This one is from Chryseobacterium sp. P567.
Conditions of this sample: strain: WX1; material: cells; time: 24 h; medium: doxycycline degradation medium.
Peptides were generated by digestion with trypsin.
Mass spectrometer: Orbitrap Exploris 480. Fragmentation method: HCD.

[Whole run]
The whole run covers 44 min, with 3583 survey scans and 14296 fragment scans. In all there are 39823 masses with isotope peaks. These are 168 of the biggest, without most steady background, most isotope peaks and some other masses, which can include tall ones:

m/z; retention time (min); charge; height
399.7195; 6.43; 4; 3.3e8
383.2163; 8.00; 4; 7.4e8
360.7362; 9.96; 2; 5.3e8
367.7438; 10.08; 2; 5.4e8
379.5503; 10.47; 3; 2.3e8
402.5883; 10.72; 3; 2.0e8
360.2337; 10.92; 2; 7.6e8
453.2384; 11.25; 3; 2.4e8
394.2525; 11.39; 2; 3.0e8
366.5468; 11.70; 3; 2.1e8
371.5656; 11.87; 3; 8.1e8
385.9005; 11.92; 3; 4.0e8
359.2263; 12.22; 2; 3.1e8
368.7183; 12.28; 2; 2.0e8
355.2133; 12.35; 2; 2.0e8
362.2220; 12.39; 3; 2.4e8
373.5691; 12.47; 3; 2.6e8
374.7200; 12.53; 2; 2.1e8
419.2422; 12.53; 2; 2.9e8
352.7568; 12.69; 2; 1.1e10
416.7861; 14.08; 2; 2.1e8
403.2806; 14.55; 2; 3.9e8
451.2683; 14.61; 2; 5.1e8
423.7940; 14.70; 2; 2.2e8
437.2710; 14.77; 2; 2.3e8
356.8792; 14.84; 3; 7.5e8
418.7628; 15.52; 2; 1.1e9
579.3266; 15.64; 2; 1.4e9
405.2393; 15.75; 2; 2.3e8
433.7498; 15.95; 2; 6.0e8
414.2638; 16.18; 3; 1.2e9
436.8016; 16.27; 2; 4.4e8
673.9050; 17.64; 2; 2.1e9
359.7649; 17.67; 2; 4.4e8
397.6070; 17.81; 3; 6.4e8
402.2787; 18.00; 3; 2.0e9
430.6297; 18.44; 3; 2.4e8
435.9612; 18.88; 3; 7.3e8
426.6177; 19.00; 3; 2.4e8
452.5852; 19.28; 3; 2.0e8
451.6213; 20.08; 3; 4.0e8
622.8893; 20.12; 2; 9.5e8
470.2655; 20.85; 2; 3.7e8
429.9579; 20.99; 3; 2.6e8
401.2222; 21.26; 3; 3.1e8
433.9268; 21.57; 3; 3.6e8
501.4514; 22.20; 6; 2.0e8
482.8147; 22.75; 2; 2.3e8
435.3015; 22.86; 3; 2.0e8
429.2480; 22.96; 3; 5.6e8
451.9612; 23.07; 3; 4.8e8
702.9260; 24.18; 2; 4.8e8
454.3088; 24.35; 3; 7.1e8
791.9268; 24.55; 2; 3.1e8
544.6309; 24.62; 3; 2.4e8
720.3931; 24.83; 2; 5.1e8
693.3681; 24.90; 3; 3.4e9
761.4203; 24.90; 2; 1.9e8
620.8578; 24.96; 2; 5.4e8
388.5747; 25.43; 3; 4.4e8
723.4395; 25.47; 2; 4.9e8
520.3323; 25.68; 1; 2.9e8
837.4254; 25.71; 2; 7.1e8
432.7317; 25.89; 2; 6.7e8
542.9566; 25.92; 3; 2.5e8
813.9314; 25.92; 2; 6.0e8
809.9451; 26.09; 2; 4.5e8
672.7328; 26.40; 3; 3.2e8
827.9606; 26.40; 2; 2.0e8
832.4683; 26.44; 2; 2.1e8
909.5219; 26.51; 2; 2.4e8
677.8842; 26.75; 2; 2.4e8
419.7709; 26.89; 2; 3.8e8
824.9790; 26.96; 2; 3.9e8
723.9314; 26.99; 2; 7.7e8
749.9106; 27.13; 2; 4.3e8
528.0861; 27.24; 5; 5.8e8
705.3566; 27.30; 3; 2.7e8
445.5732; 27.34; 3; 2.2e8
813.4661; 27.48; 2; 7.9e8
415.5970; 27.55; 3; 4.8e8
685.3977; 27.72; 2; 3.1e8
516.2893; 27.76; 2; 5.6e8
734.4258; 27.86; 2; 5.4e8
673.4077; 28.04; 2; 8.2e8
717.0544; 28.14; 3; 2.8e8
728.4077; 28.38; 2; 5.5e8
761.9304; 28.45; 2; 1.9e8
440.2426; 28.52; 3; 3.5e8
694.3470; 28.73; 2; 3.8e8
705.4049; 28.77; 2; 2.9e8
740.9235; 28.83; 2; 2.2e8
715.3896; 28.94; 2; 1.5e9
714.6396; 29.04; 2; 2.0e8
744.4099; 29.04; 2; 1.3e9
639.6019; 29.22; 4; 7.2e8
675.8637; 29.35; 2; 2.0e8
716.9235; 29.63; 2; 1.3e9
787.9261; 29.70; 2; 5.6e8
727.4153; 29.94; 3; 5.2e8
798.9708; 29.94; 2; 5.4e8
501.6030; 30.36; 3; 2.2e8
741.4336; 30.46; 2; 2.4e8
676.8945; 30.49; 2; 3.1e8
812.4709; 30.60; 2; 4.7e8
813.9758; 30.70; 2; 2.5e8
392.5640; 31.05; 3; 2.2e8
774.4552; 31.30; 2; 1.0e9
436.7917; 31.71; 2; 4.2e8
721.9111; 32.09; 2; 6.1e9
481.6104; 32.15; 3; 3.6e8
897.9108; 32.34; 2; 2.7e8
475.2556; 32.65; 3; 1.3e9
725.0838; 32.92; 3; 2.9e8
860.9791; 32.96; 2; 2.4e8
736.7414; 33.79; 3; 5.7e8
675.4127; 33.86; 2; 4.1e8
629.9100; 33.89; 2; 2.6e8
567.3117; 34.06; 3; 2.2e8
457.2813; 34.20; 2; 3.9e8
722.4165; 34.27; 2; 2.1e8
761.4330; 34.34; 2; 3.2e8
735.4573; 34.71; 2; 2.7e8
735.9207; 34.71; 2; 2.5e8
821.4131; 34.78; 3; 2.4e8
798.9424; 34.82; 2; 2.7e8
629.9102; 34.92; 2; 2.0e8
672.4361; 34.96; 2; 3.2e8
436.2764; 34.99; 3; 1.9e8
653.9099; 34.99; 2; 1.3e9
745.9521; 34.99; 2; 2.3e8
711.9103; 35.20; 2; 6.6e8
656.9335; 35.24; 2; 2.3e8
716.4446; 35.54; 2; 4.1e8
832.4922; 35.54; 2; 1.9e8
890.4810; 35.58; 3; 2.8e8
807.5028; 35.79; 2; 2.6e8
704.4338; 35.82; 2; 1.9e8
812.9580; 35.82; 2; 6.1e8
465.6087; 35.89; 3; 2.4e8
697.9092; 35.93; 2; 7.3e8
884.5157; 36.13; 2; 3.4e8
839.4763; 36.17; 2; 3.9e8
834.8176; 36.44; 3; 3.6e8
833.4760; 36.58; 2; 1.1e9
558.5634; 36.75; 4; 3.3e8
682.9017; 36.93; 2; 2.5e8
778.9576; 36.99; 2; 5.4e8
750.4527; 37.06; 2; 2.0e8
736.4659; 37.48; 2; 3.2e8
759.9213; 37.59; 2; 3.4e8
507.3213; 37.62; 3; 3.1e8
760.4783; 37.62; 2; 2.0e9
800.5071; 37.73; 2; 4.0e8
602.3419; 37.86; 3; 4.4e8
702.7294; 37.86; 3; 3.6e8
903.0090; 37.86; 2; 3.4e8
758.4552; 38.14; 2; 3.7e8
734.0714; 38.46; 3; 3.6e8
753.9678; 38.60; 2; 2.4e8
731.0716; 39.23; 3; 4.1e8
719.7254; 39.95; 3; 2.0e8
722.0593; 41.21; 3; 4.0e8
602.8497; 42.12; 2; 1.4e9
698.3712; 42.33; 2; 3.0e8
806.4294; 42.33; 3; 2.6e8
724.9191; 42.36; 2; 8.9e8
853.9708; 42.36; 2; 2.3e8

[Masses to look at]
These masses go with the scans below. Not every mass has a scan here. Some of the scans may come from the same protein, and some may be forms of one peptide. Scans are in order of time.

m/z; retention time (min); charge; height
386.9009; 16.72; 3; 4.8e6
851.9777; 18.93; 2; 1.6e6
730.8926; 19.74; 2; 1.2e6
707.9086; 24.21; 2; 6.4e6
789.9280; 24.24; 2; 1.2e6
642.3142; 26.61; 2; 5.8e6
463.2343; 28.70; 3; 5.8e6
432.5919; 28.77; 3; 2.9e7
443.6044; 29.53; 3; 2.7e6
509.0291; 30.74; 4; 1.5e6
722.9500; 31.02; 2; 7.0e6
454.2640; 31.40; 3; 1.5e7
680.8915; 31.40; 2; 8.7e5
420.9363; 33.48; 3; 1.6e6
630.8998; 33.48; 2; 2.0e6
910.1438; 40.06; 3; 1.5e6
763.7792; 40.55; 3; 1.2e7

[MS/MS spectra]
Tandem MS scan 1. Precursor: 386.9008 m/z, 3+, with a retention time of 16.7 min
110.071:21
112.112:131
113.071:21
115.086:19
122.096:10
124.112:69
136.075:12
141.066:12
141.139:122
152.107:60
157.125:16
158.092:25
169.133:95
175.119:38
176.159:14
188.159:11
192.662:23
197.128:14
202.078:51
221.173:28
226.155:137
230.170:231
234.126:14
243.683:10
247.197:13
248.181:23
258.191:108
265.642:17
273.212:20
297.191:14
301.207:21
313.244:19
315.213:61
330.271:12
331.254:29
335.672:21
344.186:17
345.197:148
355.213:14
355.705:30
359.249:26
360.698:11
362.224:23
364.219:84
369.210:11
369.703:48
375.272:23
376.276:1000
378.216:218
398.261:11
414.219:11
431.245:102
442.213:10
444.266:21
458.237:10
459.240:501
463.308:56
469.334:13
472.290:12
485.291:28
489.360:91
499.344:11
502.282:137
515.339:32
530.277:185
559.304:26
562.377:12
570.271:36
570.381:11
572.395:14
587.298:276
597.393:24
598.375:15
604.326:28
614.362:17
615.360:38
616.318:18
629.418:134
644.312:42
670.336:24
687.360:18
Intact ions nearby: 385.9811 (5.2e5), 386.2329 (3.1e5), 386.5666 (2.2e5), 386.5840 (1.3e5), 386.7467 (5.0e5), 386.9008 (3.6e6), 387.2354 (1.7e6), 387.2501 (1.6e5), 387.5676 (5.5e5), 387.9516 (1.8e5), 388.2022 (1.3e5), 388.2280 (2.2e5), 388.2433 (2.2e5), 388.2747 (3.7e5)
Interpreted peaks:
- y1 +K(tmt), 376.28
- y2 +I, 489.36
- y3 +T(-h2o), 572.40
- y4 +G, 629.42
- y4++, 315.21
- b1 +(tmt)-D, 345.20
- b2 +N, 459.24
- b3 +A, 530.28
- b4 +G, 587.30
- b5 +T(-h2o), 670.34
- y1-NH3, 359.25
- b2-NH3, 442.21
- b4-NH3, 570.27
- a2, 431.25
- a3, 502.28
- a4, 559.30
- int GT(-h2o)-CO, 113.07
- int GT(-h2o), 141.07
- int T(-h2o)I-CO, 169.13
- int T(-h2o)I, 197.13
- cleaved tag, 230.17
Ranking:
1. (tmt)-DNAGT(-h2o)IK(tmt) 90%
Source protein: Efflux RND transporter periplasmic adaptor subunit (EU348_05145, A0A411DJS4, Chryseobacterium indologenes)

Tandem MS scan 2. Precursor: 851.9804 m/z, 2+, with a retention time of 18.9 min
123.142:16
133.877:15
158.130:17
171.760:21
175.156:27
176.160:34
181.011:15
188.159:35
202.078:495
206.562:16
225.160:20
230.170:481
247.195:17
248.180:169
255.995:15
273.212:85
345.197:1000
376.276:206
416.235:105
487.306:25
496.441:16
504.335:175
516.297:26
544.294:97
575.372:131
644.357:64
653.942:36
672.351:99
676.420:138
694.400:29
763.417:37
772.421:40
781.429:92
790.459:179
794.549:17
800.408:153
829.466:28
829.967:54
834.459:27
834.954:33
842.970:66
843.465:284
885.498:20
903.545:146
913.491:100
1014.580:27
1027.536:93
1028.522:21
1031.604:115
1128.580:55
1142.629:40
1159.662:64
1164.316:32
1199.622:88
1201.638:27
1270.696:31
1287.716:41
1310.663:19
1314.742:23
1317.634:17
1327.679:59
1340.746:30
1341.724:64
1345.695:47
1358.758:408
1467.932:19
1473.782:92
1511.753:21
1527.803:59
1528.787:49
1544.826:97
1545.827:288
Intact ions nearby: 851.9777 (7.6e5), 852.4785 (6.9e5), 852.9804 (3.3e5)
Interpreted peaks:
- y1 +K(tmt), 376.28
- y2 +Q, 504.34
- y3 +A, 575.37
- y4 +T, 676.42
- y5 +N, 790.46
- y6 +L, 903.55
- y7 +Q, 1031.60
- y8 +Q, 1159.66
- y9 +Q, 1287.72
- y9++, 644.36
- y10 +A, 1358.76
- b1 +(tmt)-N(deam), 345.20
- b2 +A, 416.24
- b3 +Q, 544.29
- b4 +Q, 672.35
- b5 +Q, 800.41
- b6 +L, 913.49
- b7 +N, 1027.54
- b8 +T, 1128.58
- b9 +A, 1199.62
- b10 +Q, 1327.68
- y2-NH3, 487.31
- y7-NH3, 1014.58
- y8-NH3, 1142.63
- y9-NH3, 1270.70
- y10-H2O, 1340.75
- y10-NH3, 1341.72
- b10-NH3, 1310.66
- a6, 885.50
- prec-H2O++, 842.97
- prec-NH3++, 843.47
- cleaved tag, 230.17
Ranking:
1. (tmt)-N(deam)AQQQLNTAQK(tmt) 99%
Source protein: Efflux RND transporter periplasmic adaptor subunit (EU348_05145, A0A411DJS4, Chryseobacterium indologenes)

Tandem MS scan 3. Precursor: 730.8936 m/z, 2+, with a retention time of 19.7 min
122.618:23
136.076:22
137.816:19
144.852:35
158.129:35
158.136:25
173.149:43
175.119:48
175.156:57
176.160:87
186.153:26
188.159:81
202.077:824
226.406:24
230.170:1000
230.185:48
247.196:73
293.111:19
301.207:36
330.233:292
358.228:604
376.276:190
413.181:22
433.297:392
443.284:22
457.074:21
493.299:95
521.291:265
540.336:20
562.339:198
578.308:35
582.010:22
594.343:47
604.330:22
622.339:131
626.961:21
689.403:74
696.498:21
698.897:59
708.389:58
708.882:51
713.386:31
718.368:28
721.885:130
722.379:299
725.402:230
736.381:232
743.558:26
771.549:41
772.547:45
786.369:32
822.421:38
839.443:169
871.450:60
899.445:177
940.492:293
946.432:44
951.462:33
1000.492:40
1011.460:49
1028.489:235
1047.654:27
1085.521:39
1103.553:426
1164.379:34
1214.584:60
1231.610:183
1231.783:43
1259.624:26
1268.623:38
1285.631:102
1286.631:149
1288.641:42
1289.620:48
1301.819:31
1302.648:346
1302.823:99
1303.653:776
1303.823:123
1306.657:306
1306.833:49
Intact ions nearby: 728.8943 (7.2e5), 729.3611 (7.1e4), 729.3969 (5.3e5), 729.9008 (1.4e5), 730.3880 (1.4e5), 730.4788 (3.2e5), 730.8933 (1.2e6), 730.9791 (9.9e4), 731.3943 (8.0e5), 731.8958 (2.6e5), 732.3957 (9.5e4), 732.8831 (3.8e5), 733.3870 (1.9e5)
Interpreted peaks:
- y1 +K(tmt), 376.28
- y2 +G, 433.30
- y3 +E, 562.34
- y4 +Y, 725.40
- y5 +N, 839.44
- y6 +T, 940.49
- y7 +Y, 1103.55
- b1 +(tmt)-Q, 358.23
- b2 +Y, 521.29
- b3 +T, 622.34
- b4 +N, 736.38
- b5 +Y, 899.45
- b6 +E, 1028.49
- y5-NH3, 822.42
- b3-H2O, 604.33
- b4-H2O, 718.37
- b6-NH3, 1011.46
- a1, 330.23
- a2, 493.30
- a3, 594.34
- a4, 708.39
- a5, 871.45
- a6, 1000.49
- prec-H2O++, 721.89
- prec-NH3++, 722.38
- int YE, 293.11
- immonium Y, 136.08
- cleaved tag, 230.17
Ranking:
1. (tmt)-QYTNYEGK(tmt) 99%
Source protein: Tricorn protease homolog (EU348_13715, A0A411DP80, Chryseobacterium indologenes)

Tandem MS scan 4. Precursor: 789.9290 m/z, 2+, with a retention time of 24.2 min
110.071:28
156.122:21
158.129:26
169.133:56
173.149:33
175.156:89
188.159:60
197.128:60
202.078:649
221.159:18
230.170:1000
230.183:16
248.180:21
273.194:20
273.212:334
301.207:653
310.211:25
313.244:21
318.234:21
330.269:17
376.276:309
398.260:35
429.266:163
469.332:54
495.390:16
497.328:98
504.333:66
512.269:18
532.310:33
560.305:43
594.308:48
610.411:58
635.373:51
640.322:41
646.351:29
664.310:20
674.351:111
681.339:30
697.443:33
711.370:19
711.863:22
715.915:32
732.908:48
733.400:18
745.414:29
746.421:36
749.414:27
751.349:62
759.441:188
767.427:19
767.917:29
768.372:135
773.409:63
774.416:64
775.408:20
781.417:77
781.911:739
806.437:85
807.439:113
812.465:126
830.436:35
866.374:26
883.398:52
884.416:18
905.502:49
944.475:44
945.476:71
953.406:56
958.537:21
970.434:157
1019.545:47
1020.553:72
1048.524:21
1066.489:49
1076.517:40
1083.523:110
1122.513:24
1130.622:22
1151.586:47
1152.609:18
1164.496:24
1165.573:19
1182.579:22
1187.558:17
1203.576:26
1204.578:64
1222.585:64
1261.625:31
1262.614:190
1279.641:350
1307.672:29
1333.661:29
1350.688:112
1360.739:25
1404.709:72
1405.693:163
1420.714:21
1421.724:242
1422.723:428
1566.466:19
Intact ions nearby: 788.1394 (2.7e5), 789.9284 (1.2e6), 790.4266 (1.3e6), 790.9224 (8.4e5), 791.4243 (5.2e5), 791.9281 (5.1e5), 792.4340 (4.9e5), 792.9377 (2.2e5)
Interpreted peaks:
- y1 +K(tmt), 376.28
- y2 +Q, 504.33
- y3 +M, 635.37
- y4 +N, 749.41
- y5 +G, 806.44
- y6 +V, 905.50
- y7 +N, 1019.55
- b1 +(tmt)-A, 301.21
- b2 +Q, 429.27
- b3 +M, 560.31
- b4 +N, 674.35
- b5 +V, 773.41
- b6 +G, 830.44
- b7 +N, 944.48
- b9 +MQ, 1203.58
- y9-NH3, 1261.63
- a1, 273.21
- a3, 532.31
- a4, 646.35
- prec-NH3++, 781.42
- cleaved tag, 230.17
Ranking:
1. (tmt)-AQMNVGNMQK(tmt) 99%
Source protein: Efflux RND transporter periplasmic adaptor subunit (EU348_05145, A0A411DJS4, Chryseobacterium indologenes)

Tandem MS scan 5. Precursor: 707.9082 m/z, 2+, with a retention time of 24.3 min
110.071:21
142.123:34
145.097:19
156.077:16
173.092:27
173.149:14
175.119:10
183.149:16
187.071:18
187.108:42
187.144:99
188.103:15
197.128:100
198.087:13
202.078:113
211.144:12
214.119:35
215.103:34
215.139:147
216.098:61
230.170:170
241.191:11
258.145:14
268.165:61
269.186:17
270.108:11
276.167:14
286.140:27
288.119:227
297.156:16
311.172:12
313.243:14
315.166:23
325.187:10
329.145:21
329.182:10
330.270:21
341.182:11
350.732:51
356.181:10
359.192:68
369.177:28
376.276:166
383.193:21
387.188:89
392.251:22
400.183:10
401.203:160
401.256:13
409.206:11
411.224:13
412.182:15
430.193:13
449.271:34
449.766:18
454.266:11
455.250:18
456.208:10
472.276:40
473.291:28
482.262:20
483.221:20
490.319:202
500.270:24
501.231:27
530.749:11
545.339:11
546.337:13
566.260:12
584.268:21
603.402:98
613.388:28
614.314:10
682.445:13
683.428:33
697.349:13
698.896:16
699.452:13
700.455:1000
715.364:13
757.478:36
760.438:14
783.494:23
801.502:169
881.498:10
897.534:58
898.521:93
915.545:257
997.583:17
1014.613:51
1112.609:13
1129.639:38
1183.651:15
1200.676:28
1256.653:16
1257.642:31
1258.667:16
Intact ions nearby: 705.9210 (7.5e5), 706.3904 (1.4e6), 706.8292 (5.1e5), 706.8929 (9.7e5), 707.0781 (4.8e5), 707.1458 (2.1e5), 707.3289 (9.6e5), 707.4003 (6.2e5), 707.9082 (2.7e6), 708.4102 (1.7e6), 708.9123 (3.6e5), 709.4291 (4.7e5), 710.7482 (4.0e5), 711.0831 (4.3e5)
Interpreted peaks:
- y1 +K(tmt), 376.28
- y2 +N, 490.32
- y3 +L, 603.40
- y4 +P, 700.46
- y5 +T, 801.50
- y5++, 401.26
- y6 +N, 915.55
- y7 +V, 1014.61
- y8 +D, 1129.64
- y9 +A, 1200.68
- b2 +IT, 215.14
- b4 +AD, 401.20
- b5 +V, 500.27
- b6 +N, 614.31
- b7 +T, 715.36
- y2-NH3, 473.29
- y4-H2O, 682.45
- y4-NH3, 683.43
- y5-H2O, 783.49
- y5-H2O++, 392.25
- y6-H2O, 897.53
- y6-NH3, 898.52
- y6-H2O++, 449.27
- y6-NH3++, 449.77
- y7-NH3, 997.58
- y8-NH3, 1112.61
- y9-NH3, 1183.65
- b2-H2O, 197.13
- b3-H2O, 268.17
- b4-H2O, 383.19
- b5-H2O, 482.26
- b7-H2O, 697.35
- a2, 187.14
- a5, 472.28
- prec-H2O++, 698.90
- int TA-CO, 145.10
- int TA, 173.09
- int PL-CO, 183.15
- int AD, 187.07
- int DV-CO, 187.11
- int NT-CO, 188.10
- int NT-H2O, 198.09
- int PL, 211.14
- int VN, 214.12
- int DV, 215.10
- int NT, 216.10
- int TAD-H2O, 270.11
- int ADV, 286.14
- int TAD, 288.12
- int VNT-H2O, 297.16
- int VNT, 315.17
- int PLN, 325.19
- int DVN, 329.15
- int TADV, 387.19
- int ADVN, 400.18
- int DVNT, 430.19
- cleaved tag, 230.17
Ranking:
1. ITADVNTPLNK(tmt) 99%
Source protein: TonB-dependent receptor (EU348_07110, A0A411DKR3, Chryseobacterium indologenes)

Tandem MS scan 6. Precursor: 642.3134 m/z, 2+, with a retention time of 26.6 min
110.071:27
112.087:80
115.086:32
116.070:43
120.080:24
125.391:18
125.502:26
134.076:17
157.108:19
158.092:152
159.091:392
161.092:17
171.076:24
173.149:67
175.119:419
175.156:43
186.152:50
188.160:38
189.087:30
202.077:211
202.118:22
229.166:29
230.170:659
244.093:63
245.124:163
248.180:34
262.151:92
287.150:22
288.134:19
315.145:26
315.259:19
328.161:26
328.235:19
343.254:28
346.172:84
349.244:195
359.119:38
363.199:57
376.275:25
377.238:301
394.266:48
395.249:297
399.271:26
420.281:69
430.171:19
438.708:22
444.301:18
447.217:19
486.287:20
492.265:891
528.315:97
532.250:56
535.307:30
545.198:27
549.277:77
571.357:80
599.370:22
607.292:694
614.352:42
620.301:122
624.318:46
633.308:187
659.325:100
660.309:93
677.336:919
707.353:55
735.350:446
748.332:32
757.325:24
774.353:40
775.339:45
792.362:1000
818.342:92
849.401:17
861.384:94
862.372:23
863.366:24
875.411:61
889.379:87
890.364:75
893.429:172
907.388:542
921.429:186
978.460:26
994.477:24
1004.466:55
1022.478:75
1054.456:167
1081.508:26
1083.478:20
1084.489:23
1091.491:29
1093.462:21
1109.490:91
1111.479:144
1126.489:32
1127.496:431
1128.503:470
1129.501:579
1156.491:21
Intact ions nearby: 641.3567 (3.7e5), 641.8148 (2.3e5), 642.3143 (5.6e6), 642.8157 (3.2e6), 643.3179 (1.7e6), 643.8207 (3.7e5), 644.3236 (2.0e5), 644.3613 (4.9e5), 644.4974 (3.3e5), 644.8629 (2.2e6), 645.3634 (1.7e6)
Interpreted peaks:
- y1 +R, 175.12
- y2 +S, 262.15
- y3 +T, 363.20
- y4 +W, 549.28
- y5 +Q, 677.34
- y6 +D, 792.36
- y7 +N(deam), 907.39
- b1 +(tmt)-F, 377.24
- b2 +N(deam), 492.27
- b3 +D, 607.29
- b4 +Q, 735.35
- b5 +W, 921.43
- b6 +T, 1022.48
- y1-H2O, 157.11
- y1-NH3, 158.09
- y2-NH3, 245.12
- y3-NH3, 346.17
- y4-NH3, 532.25
- y5-H2O, 659.33
- y5-NH3, 660.31
- y6-H2O, 774.35
- y6-NH3, 775.34
- y7-H2O, 889.38
- y7-NH3, 890.36
- b6-H2O, 1004.47
- b7-H2O, 1091.49
- a1, 349.24
- a4, 707.35
- a5, 893.43
- a6, 994.48
- prec-H2O++, 633.31
- int TS-CO, 161.09
- int TS-H2O, 171.08
- int TS, 189.09
- int DQ, 244.09
- int QW-CO, 287.15
- int WT, 288.13
- int QW, 315.15
- int N(deam)DQ, 359.12
- int DQW, 430.17
- int N(deam)DQW, 545.20
- immonium R-NH3, 112.09
- immonium F, 120.08
- immonium W, 159.09
- cleaved tag, 230.17
Ranking:
1. (tmt)-FN(deam)DQWTSR 99%
Source protein: TonB-dependent receptor (EU348_07110, A0A411DKR3, Chryseobacterium indologenes)

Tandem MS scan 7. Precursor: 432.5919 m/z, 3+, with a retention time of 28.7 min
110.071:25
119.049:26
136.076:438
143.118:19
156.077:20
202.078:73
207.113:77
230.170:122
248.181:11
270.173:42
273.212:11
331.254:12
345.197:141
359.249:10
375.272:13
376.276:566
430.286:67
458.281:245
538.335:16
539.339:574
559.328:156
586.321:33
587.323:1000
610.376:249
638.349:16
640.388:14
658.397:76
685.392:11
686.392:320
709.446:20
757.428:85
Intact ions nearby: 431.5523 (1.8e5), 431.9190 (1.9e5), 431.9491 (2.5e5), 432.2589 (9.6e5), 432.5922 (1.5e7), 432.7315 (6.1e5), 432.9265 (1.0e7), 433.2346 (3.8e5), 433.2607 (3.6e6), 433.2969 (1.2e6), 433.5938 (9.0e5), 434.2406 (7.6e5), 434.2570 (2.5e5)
Interpreted peaks:
- y1 +K(tmt), 376.28
- y2 +Y, 539.34
- y2++, 270.17
- y3 +A, 610.38
- y4 +V, 709.45
- b1 +(tmt)-D, 345.20
- b2 +L, 458.28
- b3 +E, 587.32
- b4 +V, 686.39
- b5 +A, 757.43
- y1-NH3, 359.25
- a2, 430.29
- a3, 559.33
- a4, 658.40
- immonium Y, 136.08
- cleaved tag, 230.17
Ranking:
1. (tmt)-DLEVAYK(tmt) 90%
Source protein: TonB-dependent receptor (EU348_07110, A0A411DKR3, Chryseobacterium indologenes)

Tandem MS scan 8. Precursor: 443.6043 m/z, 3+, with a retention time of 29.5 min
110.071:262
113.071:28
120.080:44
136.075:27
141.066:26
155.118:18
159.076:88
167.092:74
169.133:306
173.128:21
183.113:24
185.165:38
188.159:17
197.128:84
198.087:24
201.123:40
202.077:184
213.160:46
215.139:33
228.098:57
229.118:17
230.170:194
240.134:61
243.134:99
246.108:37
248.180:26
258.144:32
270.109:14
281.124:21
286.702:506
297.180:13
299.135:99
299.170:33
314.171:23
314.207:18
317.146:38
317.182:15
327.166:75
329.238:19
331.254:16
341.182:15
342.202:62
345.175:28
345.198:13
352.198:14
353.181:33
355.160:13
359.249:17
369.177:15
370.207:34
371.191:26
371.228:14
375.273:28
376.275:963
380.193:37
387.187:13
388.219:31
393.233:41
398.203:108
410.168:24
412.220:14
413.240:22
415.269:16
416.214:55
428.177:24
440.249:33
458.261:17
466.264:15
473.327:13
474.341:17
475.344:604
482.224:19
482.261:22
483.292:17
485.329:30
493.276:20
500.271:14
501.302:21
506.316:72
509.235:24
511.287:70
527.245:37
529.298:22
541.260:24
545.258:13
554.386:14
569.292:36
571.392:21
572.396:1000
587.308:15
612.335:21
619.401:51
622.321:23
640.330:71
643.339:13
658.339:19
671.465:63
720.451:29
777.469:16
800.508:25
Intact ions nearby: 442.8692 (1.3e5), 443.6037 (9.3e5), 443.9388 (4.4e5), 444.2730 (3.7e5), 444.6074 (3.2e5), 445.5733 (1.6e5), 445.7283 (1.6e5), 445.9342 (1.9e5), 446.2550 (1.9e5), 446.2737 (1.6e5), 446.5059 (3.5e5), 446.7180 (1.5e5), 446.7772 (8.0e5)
Interpreted peaks:
- y1 +K(tmt), 376.28
- y2 +V, 475.34
- y3 +P, 572.40
- y3++, 286.70
- y4 +V, 671.47
- y5 +E, 800.51
- b2 +AS, 159.08
- b4 +GT, 317.15
- b5 +V, 416.21
- b6 +L, 529.30
- b7 +E, 658.34
- y1-NH3, 359.25
- y3-H2O, 554.39
- b2-H2O, 141.07
- b3-H2O, 198.09
- b4-H2O, 299.14
- b5-H2O, 398.20
- b6-H2O, 511.29
- b7-H2O, 640.33
- a5, 388.22
- a6, 501.30
- int VP-CO, 169.13
- int TV-CO, 173.13
- int TV-H2O, 183.11
- int VL-CO, 185.17
- int VP, 197.13
- int TV, 201.12
- int VL, 213.16
- int LE-CO, 215.14
- int SGT-H2O, 228.10
- int EV, 229.12
- int GTV-H2O, 240.13
- int LE, 243.13
- int SGT, 246.11
- int GTV, 258.14
- int TVL, 314.21
- int VLE, 342.20
- int SGTV, 345.18
- int GTVL, 371.23
- cleaved tag, 230.17
Ranking:
1. ASGTVLEVPVK(tmt) 99%
Source protein: Efflux RND transporter periplasmic adaptor subunit (EU348_05145, A0A411DJS4, Chryseobacterium indologenes)

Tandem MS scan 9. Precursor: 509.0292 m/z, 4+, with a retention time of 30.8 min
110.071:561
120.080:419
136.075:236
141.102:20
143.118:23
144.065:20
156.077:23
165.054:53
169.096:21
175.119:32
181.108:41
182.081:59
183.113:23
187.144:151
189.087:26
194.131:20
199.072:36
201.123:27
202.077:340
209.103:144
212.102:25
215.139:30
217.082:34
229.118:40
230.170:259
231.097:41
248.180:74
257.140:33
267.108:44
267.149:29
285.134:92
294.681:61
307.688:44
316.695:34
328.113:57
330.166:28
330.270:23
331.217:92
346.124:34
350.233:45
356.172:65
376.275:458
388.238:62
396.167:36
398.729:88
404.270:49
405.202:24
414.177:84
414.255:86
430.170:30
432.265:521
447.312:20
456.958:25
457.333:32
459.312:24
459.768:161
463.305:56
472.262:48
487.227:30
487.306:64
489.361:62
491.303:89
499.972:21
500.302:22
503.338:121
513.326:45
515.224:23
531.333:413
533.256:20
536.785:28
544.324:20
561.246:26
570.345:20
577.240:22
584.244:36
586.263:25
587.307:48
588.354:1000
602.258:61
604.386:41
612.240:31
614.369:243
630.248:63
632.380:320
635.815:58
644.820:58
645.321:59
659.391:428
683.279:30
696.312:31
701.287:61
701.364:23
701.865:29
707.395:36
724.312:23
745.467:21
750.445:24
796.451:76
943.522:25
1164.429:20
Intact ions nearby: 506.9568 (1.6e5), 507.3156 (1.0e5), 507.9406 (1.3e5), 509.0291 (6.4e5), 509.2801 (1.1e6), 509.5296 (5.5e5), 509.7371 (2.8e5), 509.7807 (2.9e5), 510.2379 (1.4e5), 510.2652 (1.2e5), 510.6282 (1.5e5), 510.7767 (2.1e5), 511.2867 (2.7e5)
Interpreted peaks:
- y1 +K(tmt), 376.28
- y2 +D, 491.30
- y3 +P, 588.35
- y3++, 294.68
- y4 +A, 659.39
- y5 +H, 796.45
- y5++, 398.73
- y6 +F, 943.52
- y6++, 472.26
- y7++ +E, 536.79
- y8++ +T, 587.31
- y9++ +D, 644.82
- y10++ +L, 701.36
- b1 +(tmt)-T, 331.22
- b2 +T, 432.27
- b3 +V, 531.33
- b4 +T, 632.38
- b5 +L, 745.47
- y3-H2O, 570.35
- y9-H2O++, 635.82
- b2-H2O, 414.26
- b3-H2O, 513.33
- b4-H2O, 614.37
- a2, 404.27
- a3, 503.34
- a4, 604.39
- int AP-CO, 141.10
- int AP, 169.10
- int HA-CO, 181.11
- int TV-H2O, 183.11
- int TL-CO, 187.14
- int DT-CO, 189.09
- int DT-H2O, 199.07
- int TV, 201.12
- int HA, 209.10
- int TL, 215.14
- int DT, 217.08
- int LD, 229.12
- int TE, 231.10
- int FH-CO, 257.14
- int FH, 285.13
- int DTE-H2O, 328.11
- int TLD, 330.17
- int DTE, 346.12
- int FHA, 356.17
- int EFH-H2O, 396.17
- int EFH, 414.18
- int TEFH, 515.22
- immonium H, 110.07
- immonium F, 120.08
- cleaved tag, 230.17
- y9++ isotope, 645.32
- y10++ isotope, 701.87
Ranking:
1. (tmt)-TTVTLDTEFHAPDK(tmt) 99%
Source protein: TonB-dependent receptor (EU348_07110, A0A411DKR3, Chryseobacterium indologenes)

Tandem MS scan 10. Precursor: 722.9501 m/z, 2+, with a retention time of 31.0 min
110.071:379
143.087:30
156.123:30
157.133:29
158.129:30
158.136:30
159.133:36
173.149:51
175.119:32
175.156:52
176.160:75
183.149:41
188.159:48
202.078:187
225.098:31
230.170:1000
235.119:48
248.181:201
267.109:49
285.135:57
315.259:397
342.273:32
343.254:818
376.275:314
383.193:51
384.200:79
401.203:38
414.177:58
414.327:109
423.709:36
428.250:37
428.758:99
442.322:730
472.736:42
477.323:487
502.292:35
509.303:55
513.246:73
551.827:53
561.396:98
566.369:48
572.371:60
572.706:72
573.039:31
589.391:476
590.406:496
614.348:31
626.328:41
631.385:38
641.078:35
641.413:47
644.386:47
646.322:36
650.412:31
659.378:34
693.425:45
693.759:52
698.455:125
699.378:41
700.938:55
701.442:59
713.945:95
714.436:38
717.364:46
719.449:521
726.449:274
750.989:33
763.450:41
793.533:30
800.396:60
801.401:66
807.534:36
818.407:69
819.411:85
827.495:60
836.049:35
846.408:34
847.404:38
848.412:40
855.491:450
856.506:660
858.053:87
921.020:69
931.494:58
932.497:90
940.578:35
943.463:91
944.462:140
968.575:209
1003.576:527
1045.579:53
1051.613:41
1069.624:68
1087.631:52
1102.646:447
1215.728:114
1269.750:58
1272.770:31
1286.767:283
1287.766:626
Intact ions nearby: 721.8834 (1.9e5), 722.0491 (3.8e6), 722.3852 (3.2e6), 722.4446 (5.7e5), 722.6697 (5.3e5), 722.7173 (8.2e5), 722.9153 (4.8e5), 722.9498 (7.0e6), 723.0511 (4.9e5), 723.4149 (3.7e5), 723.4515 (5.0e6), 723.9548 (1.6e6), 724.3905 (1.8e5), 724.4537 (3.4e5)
Interpreted peaks:
- y1 +K(tmt), 376.28
- y2 +T, 477.32
- y3 +I, 590.41
- y4 +E, 719.45
- y5 +H, 856.51
- y5++, 428.76
- y6 +F, 1003.58
- y6++, 502.29
- y7 +V, 1102.65
- y7++, 551.83
- b1 +(tmt)-I, 343.25
- b2 +V, 442.32
- b3 +F, 589.39
- b4 +H, 726.45
- b5 +E, 855.49
- b5++, 428.25
- b6 +I, 968.58
- b7 +T, 1069.62
- y4-H2O, 701.44
- b7-H2O, 1051.61
- a1, 315.26
- a2, 414.33
- a3, 561.40
- a4, 698.46
- a5, 827.50
- a6, 940.58
- prec-H2O++, 713.95
- prec-NH3++, 714.44
- int HE, 267.11
- int FH, 285.14
- int VFH, 384.20
- int FHE, 414.18
- int VFHE, 513.25
- immonium H, 110.07
- cleaved tag, 230.17
Ranking:
1. (tmt)-IVFHEITK(tmt) 99%
Source protein: DNA topoisomerase 1 (topA, A0A411DNY2, Chryseobacterium indologenes)

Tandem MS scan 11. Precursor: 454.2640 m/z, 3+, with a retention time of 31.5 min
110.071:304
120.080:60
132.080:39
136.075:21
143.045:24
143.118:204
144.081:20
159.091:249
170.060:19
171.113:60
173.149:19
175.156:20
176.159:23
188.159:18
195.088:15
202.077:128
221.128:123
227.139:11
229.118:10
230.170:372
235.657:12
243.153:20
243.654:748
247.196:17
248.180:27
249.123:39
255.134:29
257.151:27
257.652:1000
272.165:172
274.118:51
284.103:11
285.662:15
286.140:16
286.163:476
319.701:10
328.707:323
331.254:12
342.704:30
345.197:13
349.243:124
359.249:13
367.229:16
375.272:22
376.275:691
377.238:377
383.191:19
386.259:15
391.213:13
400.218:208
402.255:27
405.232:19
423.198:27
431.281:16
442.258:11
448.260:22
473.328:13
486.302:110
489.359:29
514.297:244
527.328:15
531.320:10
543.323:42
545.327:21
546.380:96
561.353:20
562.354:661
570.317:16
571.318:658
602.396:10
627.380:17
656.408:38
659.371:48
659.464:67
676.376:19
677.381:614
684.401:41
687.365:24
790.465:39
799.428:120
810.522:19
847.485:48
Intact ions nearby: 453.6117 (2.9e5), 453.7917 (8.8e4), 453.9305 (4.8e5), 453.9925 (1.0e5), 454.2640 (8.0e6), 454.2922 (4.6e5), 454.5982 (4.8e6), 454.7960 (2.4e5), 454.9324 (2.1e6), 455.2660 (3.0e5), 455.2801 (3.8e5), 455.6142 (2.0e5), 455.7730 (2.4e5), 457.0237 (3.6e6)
Interpreted peaks:
- y1 +K(tmt), 376.28
- y2 +W, 562.35
- y3 +D, 677.38
- y4 +I, 790.47
- y5 +G, 847.49
- b1 +(tmt)-F, 377.24
- b2 +H, 514.30
- b2++, 257.65
- b3 +G, 571.32
- b3++, 286.16
- b4 +I, 684.40
- b4++, 342.70
- b5 +D, 799.43
- b5++, 400.22
- y1-NH3, 359.25
- y2-NH3, 545.33
- y3-H2O, 659.37
- b5-H2O++, 391.21
- a1, 349.24
- a2, 486.30
- a3, 543.32
- a4, 656.41
- prec-H2O+++, 448.26
- int GI-CO, 143.12
- int GI, 171.11
- int HG, 195.09
- int ID, 229.12
- int GID, 286.14
- int HGID, 423.20
- immonium H, 110.07
- immonium F, 120.08
- immonium W, 159.09
- cleaved tag, 230.17
Ranking:
1. (tmt)-FHGIDWK(tmt) 98%
Source protein: Tricorn protease homolog (EU348_13715, A0A411DP80, Chryseobacterium indologenes)

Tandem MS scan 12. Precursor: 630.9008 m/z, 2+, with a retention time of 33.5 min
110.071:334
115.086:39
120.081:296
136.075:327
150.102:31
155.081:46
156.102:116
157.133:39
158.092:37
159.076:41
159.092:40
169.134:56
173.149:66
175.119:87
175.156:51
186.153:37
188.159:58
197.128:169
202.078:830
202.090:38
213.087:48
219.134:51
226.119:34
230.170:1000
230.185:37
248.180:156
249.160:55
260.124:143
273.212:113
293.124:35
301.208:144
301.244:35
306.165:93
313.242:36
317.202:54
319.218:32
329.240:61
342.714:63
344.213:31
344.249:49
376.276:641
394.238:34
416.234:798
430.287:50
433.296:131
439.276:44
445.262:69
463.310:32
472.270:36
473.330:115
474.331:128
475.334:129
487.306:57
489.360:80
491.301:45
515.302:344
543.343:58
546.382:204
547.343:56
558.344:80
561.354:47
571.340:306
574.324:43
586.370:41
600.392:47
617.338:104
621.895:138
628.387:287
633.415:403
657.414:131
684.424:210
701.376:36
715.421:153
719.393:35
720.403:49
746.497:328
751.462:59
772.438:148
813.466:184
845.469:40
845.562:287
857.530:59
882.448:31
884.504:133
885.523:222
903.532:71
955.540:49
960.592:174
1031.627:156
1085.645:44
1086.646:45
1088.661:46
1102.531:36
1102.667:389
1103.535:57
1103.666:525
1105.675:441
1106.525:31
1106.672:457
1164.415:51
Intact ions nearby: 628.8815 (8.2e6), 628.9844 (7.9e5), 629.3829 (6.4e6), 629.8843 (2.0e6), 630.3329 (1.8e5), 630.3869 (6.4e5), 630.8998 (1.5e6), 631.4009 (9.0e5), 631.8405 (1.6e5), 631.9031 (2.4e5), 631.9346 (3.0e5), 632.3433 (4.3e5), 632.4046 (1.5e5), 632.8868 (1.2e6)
Interpreted peaks:
- y1 +K(tmt), 376.28
- y2 +L, 489.36
- y3 +G, 546.38
- y4 +S, 633.42
- y5 +L, 746.50
- y6 +V, 845.56
- y7 +D, 960.59
- b1 +(tmt)-A, 301.21
- b2 +D, 416.23
- b3 +V, 515.30
- b4 +L, 628.39
- b5 +S, 715.42
- b6 +G, 772.44
- b7 +L, 885.52
- a1, 273.21
- a3, 487.31
- a4, 600.39
- a7, 857.53
- prec-H2O++, 621.90
- cleaved tag, 230.17
Ranking:
1. (tmt)-ADVLSGLK(tmt) 98%
Source protein: Adenylosuccinate synthetase (purA, A0A411DHZ1, Chryseobacterium indologenes)

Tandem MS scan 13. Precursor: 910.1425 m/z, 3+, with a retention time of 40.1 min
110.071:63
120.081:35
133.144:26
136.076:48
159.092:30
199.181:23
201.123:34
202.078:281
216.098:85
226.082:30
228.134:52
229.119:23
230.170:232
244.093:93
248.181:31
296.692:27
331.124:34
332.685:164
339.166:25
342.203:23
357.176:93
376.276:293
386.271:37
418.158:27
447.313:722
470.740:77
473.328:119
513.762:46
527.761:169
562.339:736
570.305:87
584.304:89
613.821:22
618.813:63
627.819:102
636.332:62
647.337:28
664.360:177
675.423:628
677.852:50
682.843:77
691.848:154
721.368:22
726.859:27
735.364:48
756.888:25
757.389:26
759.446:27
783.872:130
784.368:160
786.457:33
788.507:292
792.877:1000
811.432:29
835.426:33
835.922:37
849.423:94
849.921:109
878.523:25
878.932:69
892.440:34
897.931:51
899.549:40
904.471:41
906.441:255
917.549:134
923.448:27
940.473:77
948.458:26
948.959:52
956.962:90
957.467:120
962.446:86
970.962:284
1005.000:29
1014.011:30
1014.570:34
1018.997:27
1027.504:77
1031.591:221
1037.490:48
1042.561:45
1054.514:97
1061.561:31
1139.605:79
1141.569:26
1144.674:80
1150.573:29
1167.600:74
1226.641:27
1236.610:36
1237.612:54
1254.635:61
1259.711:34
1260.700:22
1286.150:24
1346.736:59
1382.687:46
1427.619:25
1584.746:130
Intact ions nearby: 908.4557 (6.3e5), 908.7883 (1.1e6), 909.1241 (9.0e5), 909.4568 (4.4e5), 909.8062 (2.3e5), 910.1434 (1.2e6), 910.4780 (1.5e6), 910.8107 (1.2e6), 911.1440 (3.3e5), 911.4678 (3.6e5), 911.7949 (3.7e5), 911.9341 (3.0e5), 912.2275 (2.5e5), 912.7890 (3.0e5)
Interpreted peaks:
- y1 +K(tmt), 376.28
- y2 +A, 447.31
- y3 +D, 562.34
- y4 +I, 675.42
- y5 +L, 788.51
- y6 +E, 917.55
- y7 +N, 1031.59
- y8 +I, 1144.67
- y9 +D, 1259.71
- y10 +S, 1346.74
- b1 +(tmt)-R, 386.27
- b3 +YD, 664.36
- b3++, 332.69
- b4 +F, 811.43
- b5 +E, 940.47
- b5++, 470.74
- b6 +N, 1054.51
- b6++, 527.76
- b7 +L, 1167.60
- b7++, 584.30
- b8 +S, 1254.64
- b8++, 627.82
- b9 +Q, 1382.69
- b9++, 691.85
- b10++ +S, 735.36
- b11 +D, 1584.75
- b11++, 792.88
- b12++ +I, 849.42
- b13++ +N, 906.44
- b14++ +E, 970.96
- b15++ +L, 1027.50
- b17++ +ID, 1141.57
- y7-NH3, 1014.57
- b3-NH3, 647.34
- b5-NH3, 923.45
- b6-NH3, 1037.49
- b7-NH3, 1150.57
- b8-H2O, 1236.61
- b8-NH3, 1237.61
- b8-H2O++, 618.81
- b9-H2O++, 682.84
- b11-H2O++, 783.87
- b11-NH3++, 784.37
- b13-NH3++, 897.93
- b14-NH3++, 962.45
- b15-NH3++, 1019.00
- a7, 1139.61
- a8, 1226.64
- prec-NH3+++, 904.47
- int LS, 201.12
- int SQ, 216.10
- int EN-H2O, 226.08
- int NL, 228.13
- int DI, 229.12
- int EN, 244.09
- int QSD, 331.12
- int ENL-H2O, 339.17
- int LID, 342.20
- int ENL, 357.18
- int SQSD, 418.16
- immonium F, 120.08
- immonium Y, 136.08
- cleaved tag, 230.17
- b12++ isotope, 849.92
Ranking:
1. (tmt)-RYDFENLSQSDINELIDAK(tmt) 99%
Source protein: DNA topoisomerase 1 (topA, A0A411DNY2, Chryseobacterium indologenes)

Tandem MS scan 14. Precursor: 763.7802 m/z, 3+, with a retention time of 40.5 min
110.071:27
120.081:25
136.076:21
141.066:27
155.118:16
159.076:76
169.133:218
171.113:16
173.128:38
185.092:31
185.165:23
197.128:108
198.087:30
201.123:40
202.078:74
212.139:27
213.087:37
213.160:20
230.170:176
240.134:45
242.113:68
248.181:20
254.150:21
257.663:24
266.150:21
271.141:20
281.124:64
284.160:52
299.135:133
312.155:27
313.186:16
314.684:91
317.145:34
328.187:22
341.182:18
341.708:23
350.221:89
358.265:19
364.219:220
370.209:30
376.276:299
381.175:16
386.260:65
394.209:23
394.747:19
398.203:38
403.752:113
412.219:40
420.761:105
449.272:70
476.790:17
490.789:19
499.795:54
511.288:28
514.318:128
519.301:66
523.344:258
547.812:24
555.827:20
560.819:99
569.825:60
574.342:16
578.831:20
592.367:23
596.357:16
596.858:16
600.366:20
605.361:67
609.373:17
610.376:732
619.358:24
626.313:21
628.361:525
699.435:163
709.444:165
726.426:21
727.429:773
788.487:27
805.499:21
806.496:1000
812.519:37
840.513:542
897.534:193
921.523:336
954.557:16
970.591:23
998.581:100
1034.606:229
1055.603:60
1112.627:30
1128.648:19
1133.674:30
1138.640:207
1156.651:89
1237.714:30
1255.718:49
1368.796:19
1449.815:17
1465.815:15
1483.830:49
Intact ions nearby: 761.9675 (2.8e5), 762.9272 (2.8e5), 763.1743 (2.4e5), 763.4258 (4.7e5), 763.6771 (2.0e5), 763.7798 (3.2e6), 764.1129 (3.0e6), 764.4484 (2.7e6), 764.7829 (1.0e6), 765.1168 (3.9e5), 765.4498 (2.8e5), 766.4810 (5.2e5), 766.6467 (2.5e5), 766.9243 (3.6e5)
Interpreted peaks:
- y1 +K(tmt), 376.28
- y2 +F, 523.34
- y3 +S, 610.38
- y4 +V, 709.44
- y5 +P, 806.50
- y5++, 403.75
- y6 +D, 921.52
- y7 +I, 1034.61
- y8 +V, 1133.67
- y12, 1449.82
- b2 +(tmt)-GV, 386.26
- b3 +Q, 514.32
- b4 +N, 628.36
- b5 +V, 727.43
- b6 +I, 840.51
- b7 +G, 897.53
- b8 +T, 998.58
- b9 +G, 1055.60
- b10 +T, 1156.65
- b11 +V, 1255.72
- b12 +I, 1368.80
- b13 +D, 1483.83
- y3-H2O, 592.37
- y5-H2O, 788.49
- y5-H2O++, 394.75
- b10-H2O, 1138.64
- b11-H2O, 1237.71
- b13-H2O, 1465.82
- a2, 358.27
- a4, 600.37
- a5, 699.44
- a6, 812.52
- a8, 970.59
- int GT-H2O, 141.07
- int GT, 159.08
- int PV-CO, 169.13
- int IG, 171.11
- int TV-CO, 173.13
- int DP-CO, 185.09
- int VI-CO, 185.17
- int PV, 197.13
- int TV, 201.12
- int DP, 213.09
- int VI, 213.16
- int PVS-H2O, 266.15
- int PVS, 284.16
- int DPV, 312.16
- int GTGT, 317.15
- int VID, 328.19
- immonium F, 120.08
- cleaved tag, 230.17
Ranking:
1. (tmt)-GVQNVIGTGTVIDPVSFK(tmt) 99%
Source protein: Adenylosuccinate synthetase (purA, A0A411DHZ1, Chryseobacterium indologenes)

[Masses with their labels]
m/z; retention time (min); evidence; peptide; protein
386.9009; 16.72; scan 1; (tmt)-DNAGT(-h2o)IK(tmt); Efflux RND transporter periplasmic adaptor subunit (A0A411DJS4)
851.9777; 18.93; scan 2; (tmt)-N(deam)AQQQLNTAQK(tmt); Efflux RND transporter periplasmic adaptor subunit (A0A411DJS4)
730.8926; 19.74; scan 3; (tmt)-QYTNYEGK(tmt); Tricorn protease homolog (A0A411DP80)
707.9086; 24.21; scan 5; ITADVNTPLNK(tmt); TonB-dependent receptor (A0A411DKR3)
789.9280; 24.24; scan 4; (tmt)-AQMNVGNMQK(tmt); Efflux RND transporter periplasmic adaptor subunit (A0A411DJS4)
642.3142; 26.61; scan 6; (tmt)-FN(deam)DQWTSR; TonB-dependent receptor (A0A411DKR3)
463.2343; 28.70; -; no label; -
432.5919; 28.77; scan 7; (tmt)-DLEVAYK(tmt); TonB-dependent receptor (A0A411DKR3)
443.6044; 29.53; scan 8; ASGTVLEVPVK(tmt); Efflux RND transporter periplasmic adaptor subunit (A0A411DJS4)
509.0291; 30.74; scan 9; (tmt)-TTVTLDTEFHAPDK(tmt); TonB-dependent receptor (A0A411DKR3)
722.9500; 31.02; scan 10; (tmt)-IVFHEITK(tmt); topA
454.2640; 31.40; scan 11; (tmt)-FHGIDWK(tmt); Tricorn protease homolog (A0A411DP80)
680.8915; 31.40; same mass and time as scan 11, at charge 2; (tmt)-FHGIDWK(tmt); Tricorn protease homolog (A0A411DP80)
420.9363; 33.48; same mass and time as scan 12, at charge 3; (tmt)-ADVLSGLK(tmt); purA
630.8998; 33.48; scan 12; (tmt)-ADVLSGLK(tmt); purA
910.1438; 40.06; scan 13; (tmt)-RYDFENLSQSDINELIDAK(tmt); topA
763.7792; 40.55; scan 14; (tmt)-GVQNVIGTGTVIDPVSFK(tmt); purA

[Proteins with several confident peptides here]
- Scans 1, 2, 4 and 8: 4 peptides of Efflux RND transporter periplasmic adaptor subunit (EU348_05145, A0A411DJS4, Chryseobacterium indologenes). These scans cover residues 125-134, 169-179, 206-216 and 287-293 of its 405 residues.
- Scans 3 and 11: 2 peptides of Tricorn protease homolog (EU348_13715, A0A411DP80, Chryseobacterium indologenes). These scans cover residues 203-210 and 705-711 of its 1056 residues.
- Scans 5, 6, 7 and 9: 4 peptides of TonB-dependent receptor (EU348_07110, A0A411DKR3, Chryseobacterium indologenes). These scans cover residues 181-191, 232-245, 264-270 and 295-302 of its 716 residues.
- Scans 10 and 13: 2 peptides of DNA topoisomerase 1 (topA, A0A411DNY2, Chryseobacterium indologenes). These scans cover residues 107-114 and 736-754 of its 858 residues.
- Scans 12 and 14: 2 peptides of Adenylosuccinate synthetase (purA, A0A411DHZ1, Chryseobacterium indologenes). These scans cover residues 61-78 and 332-339 of its 425 residues.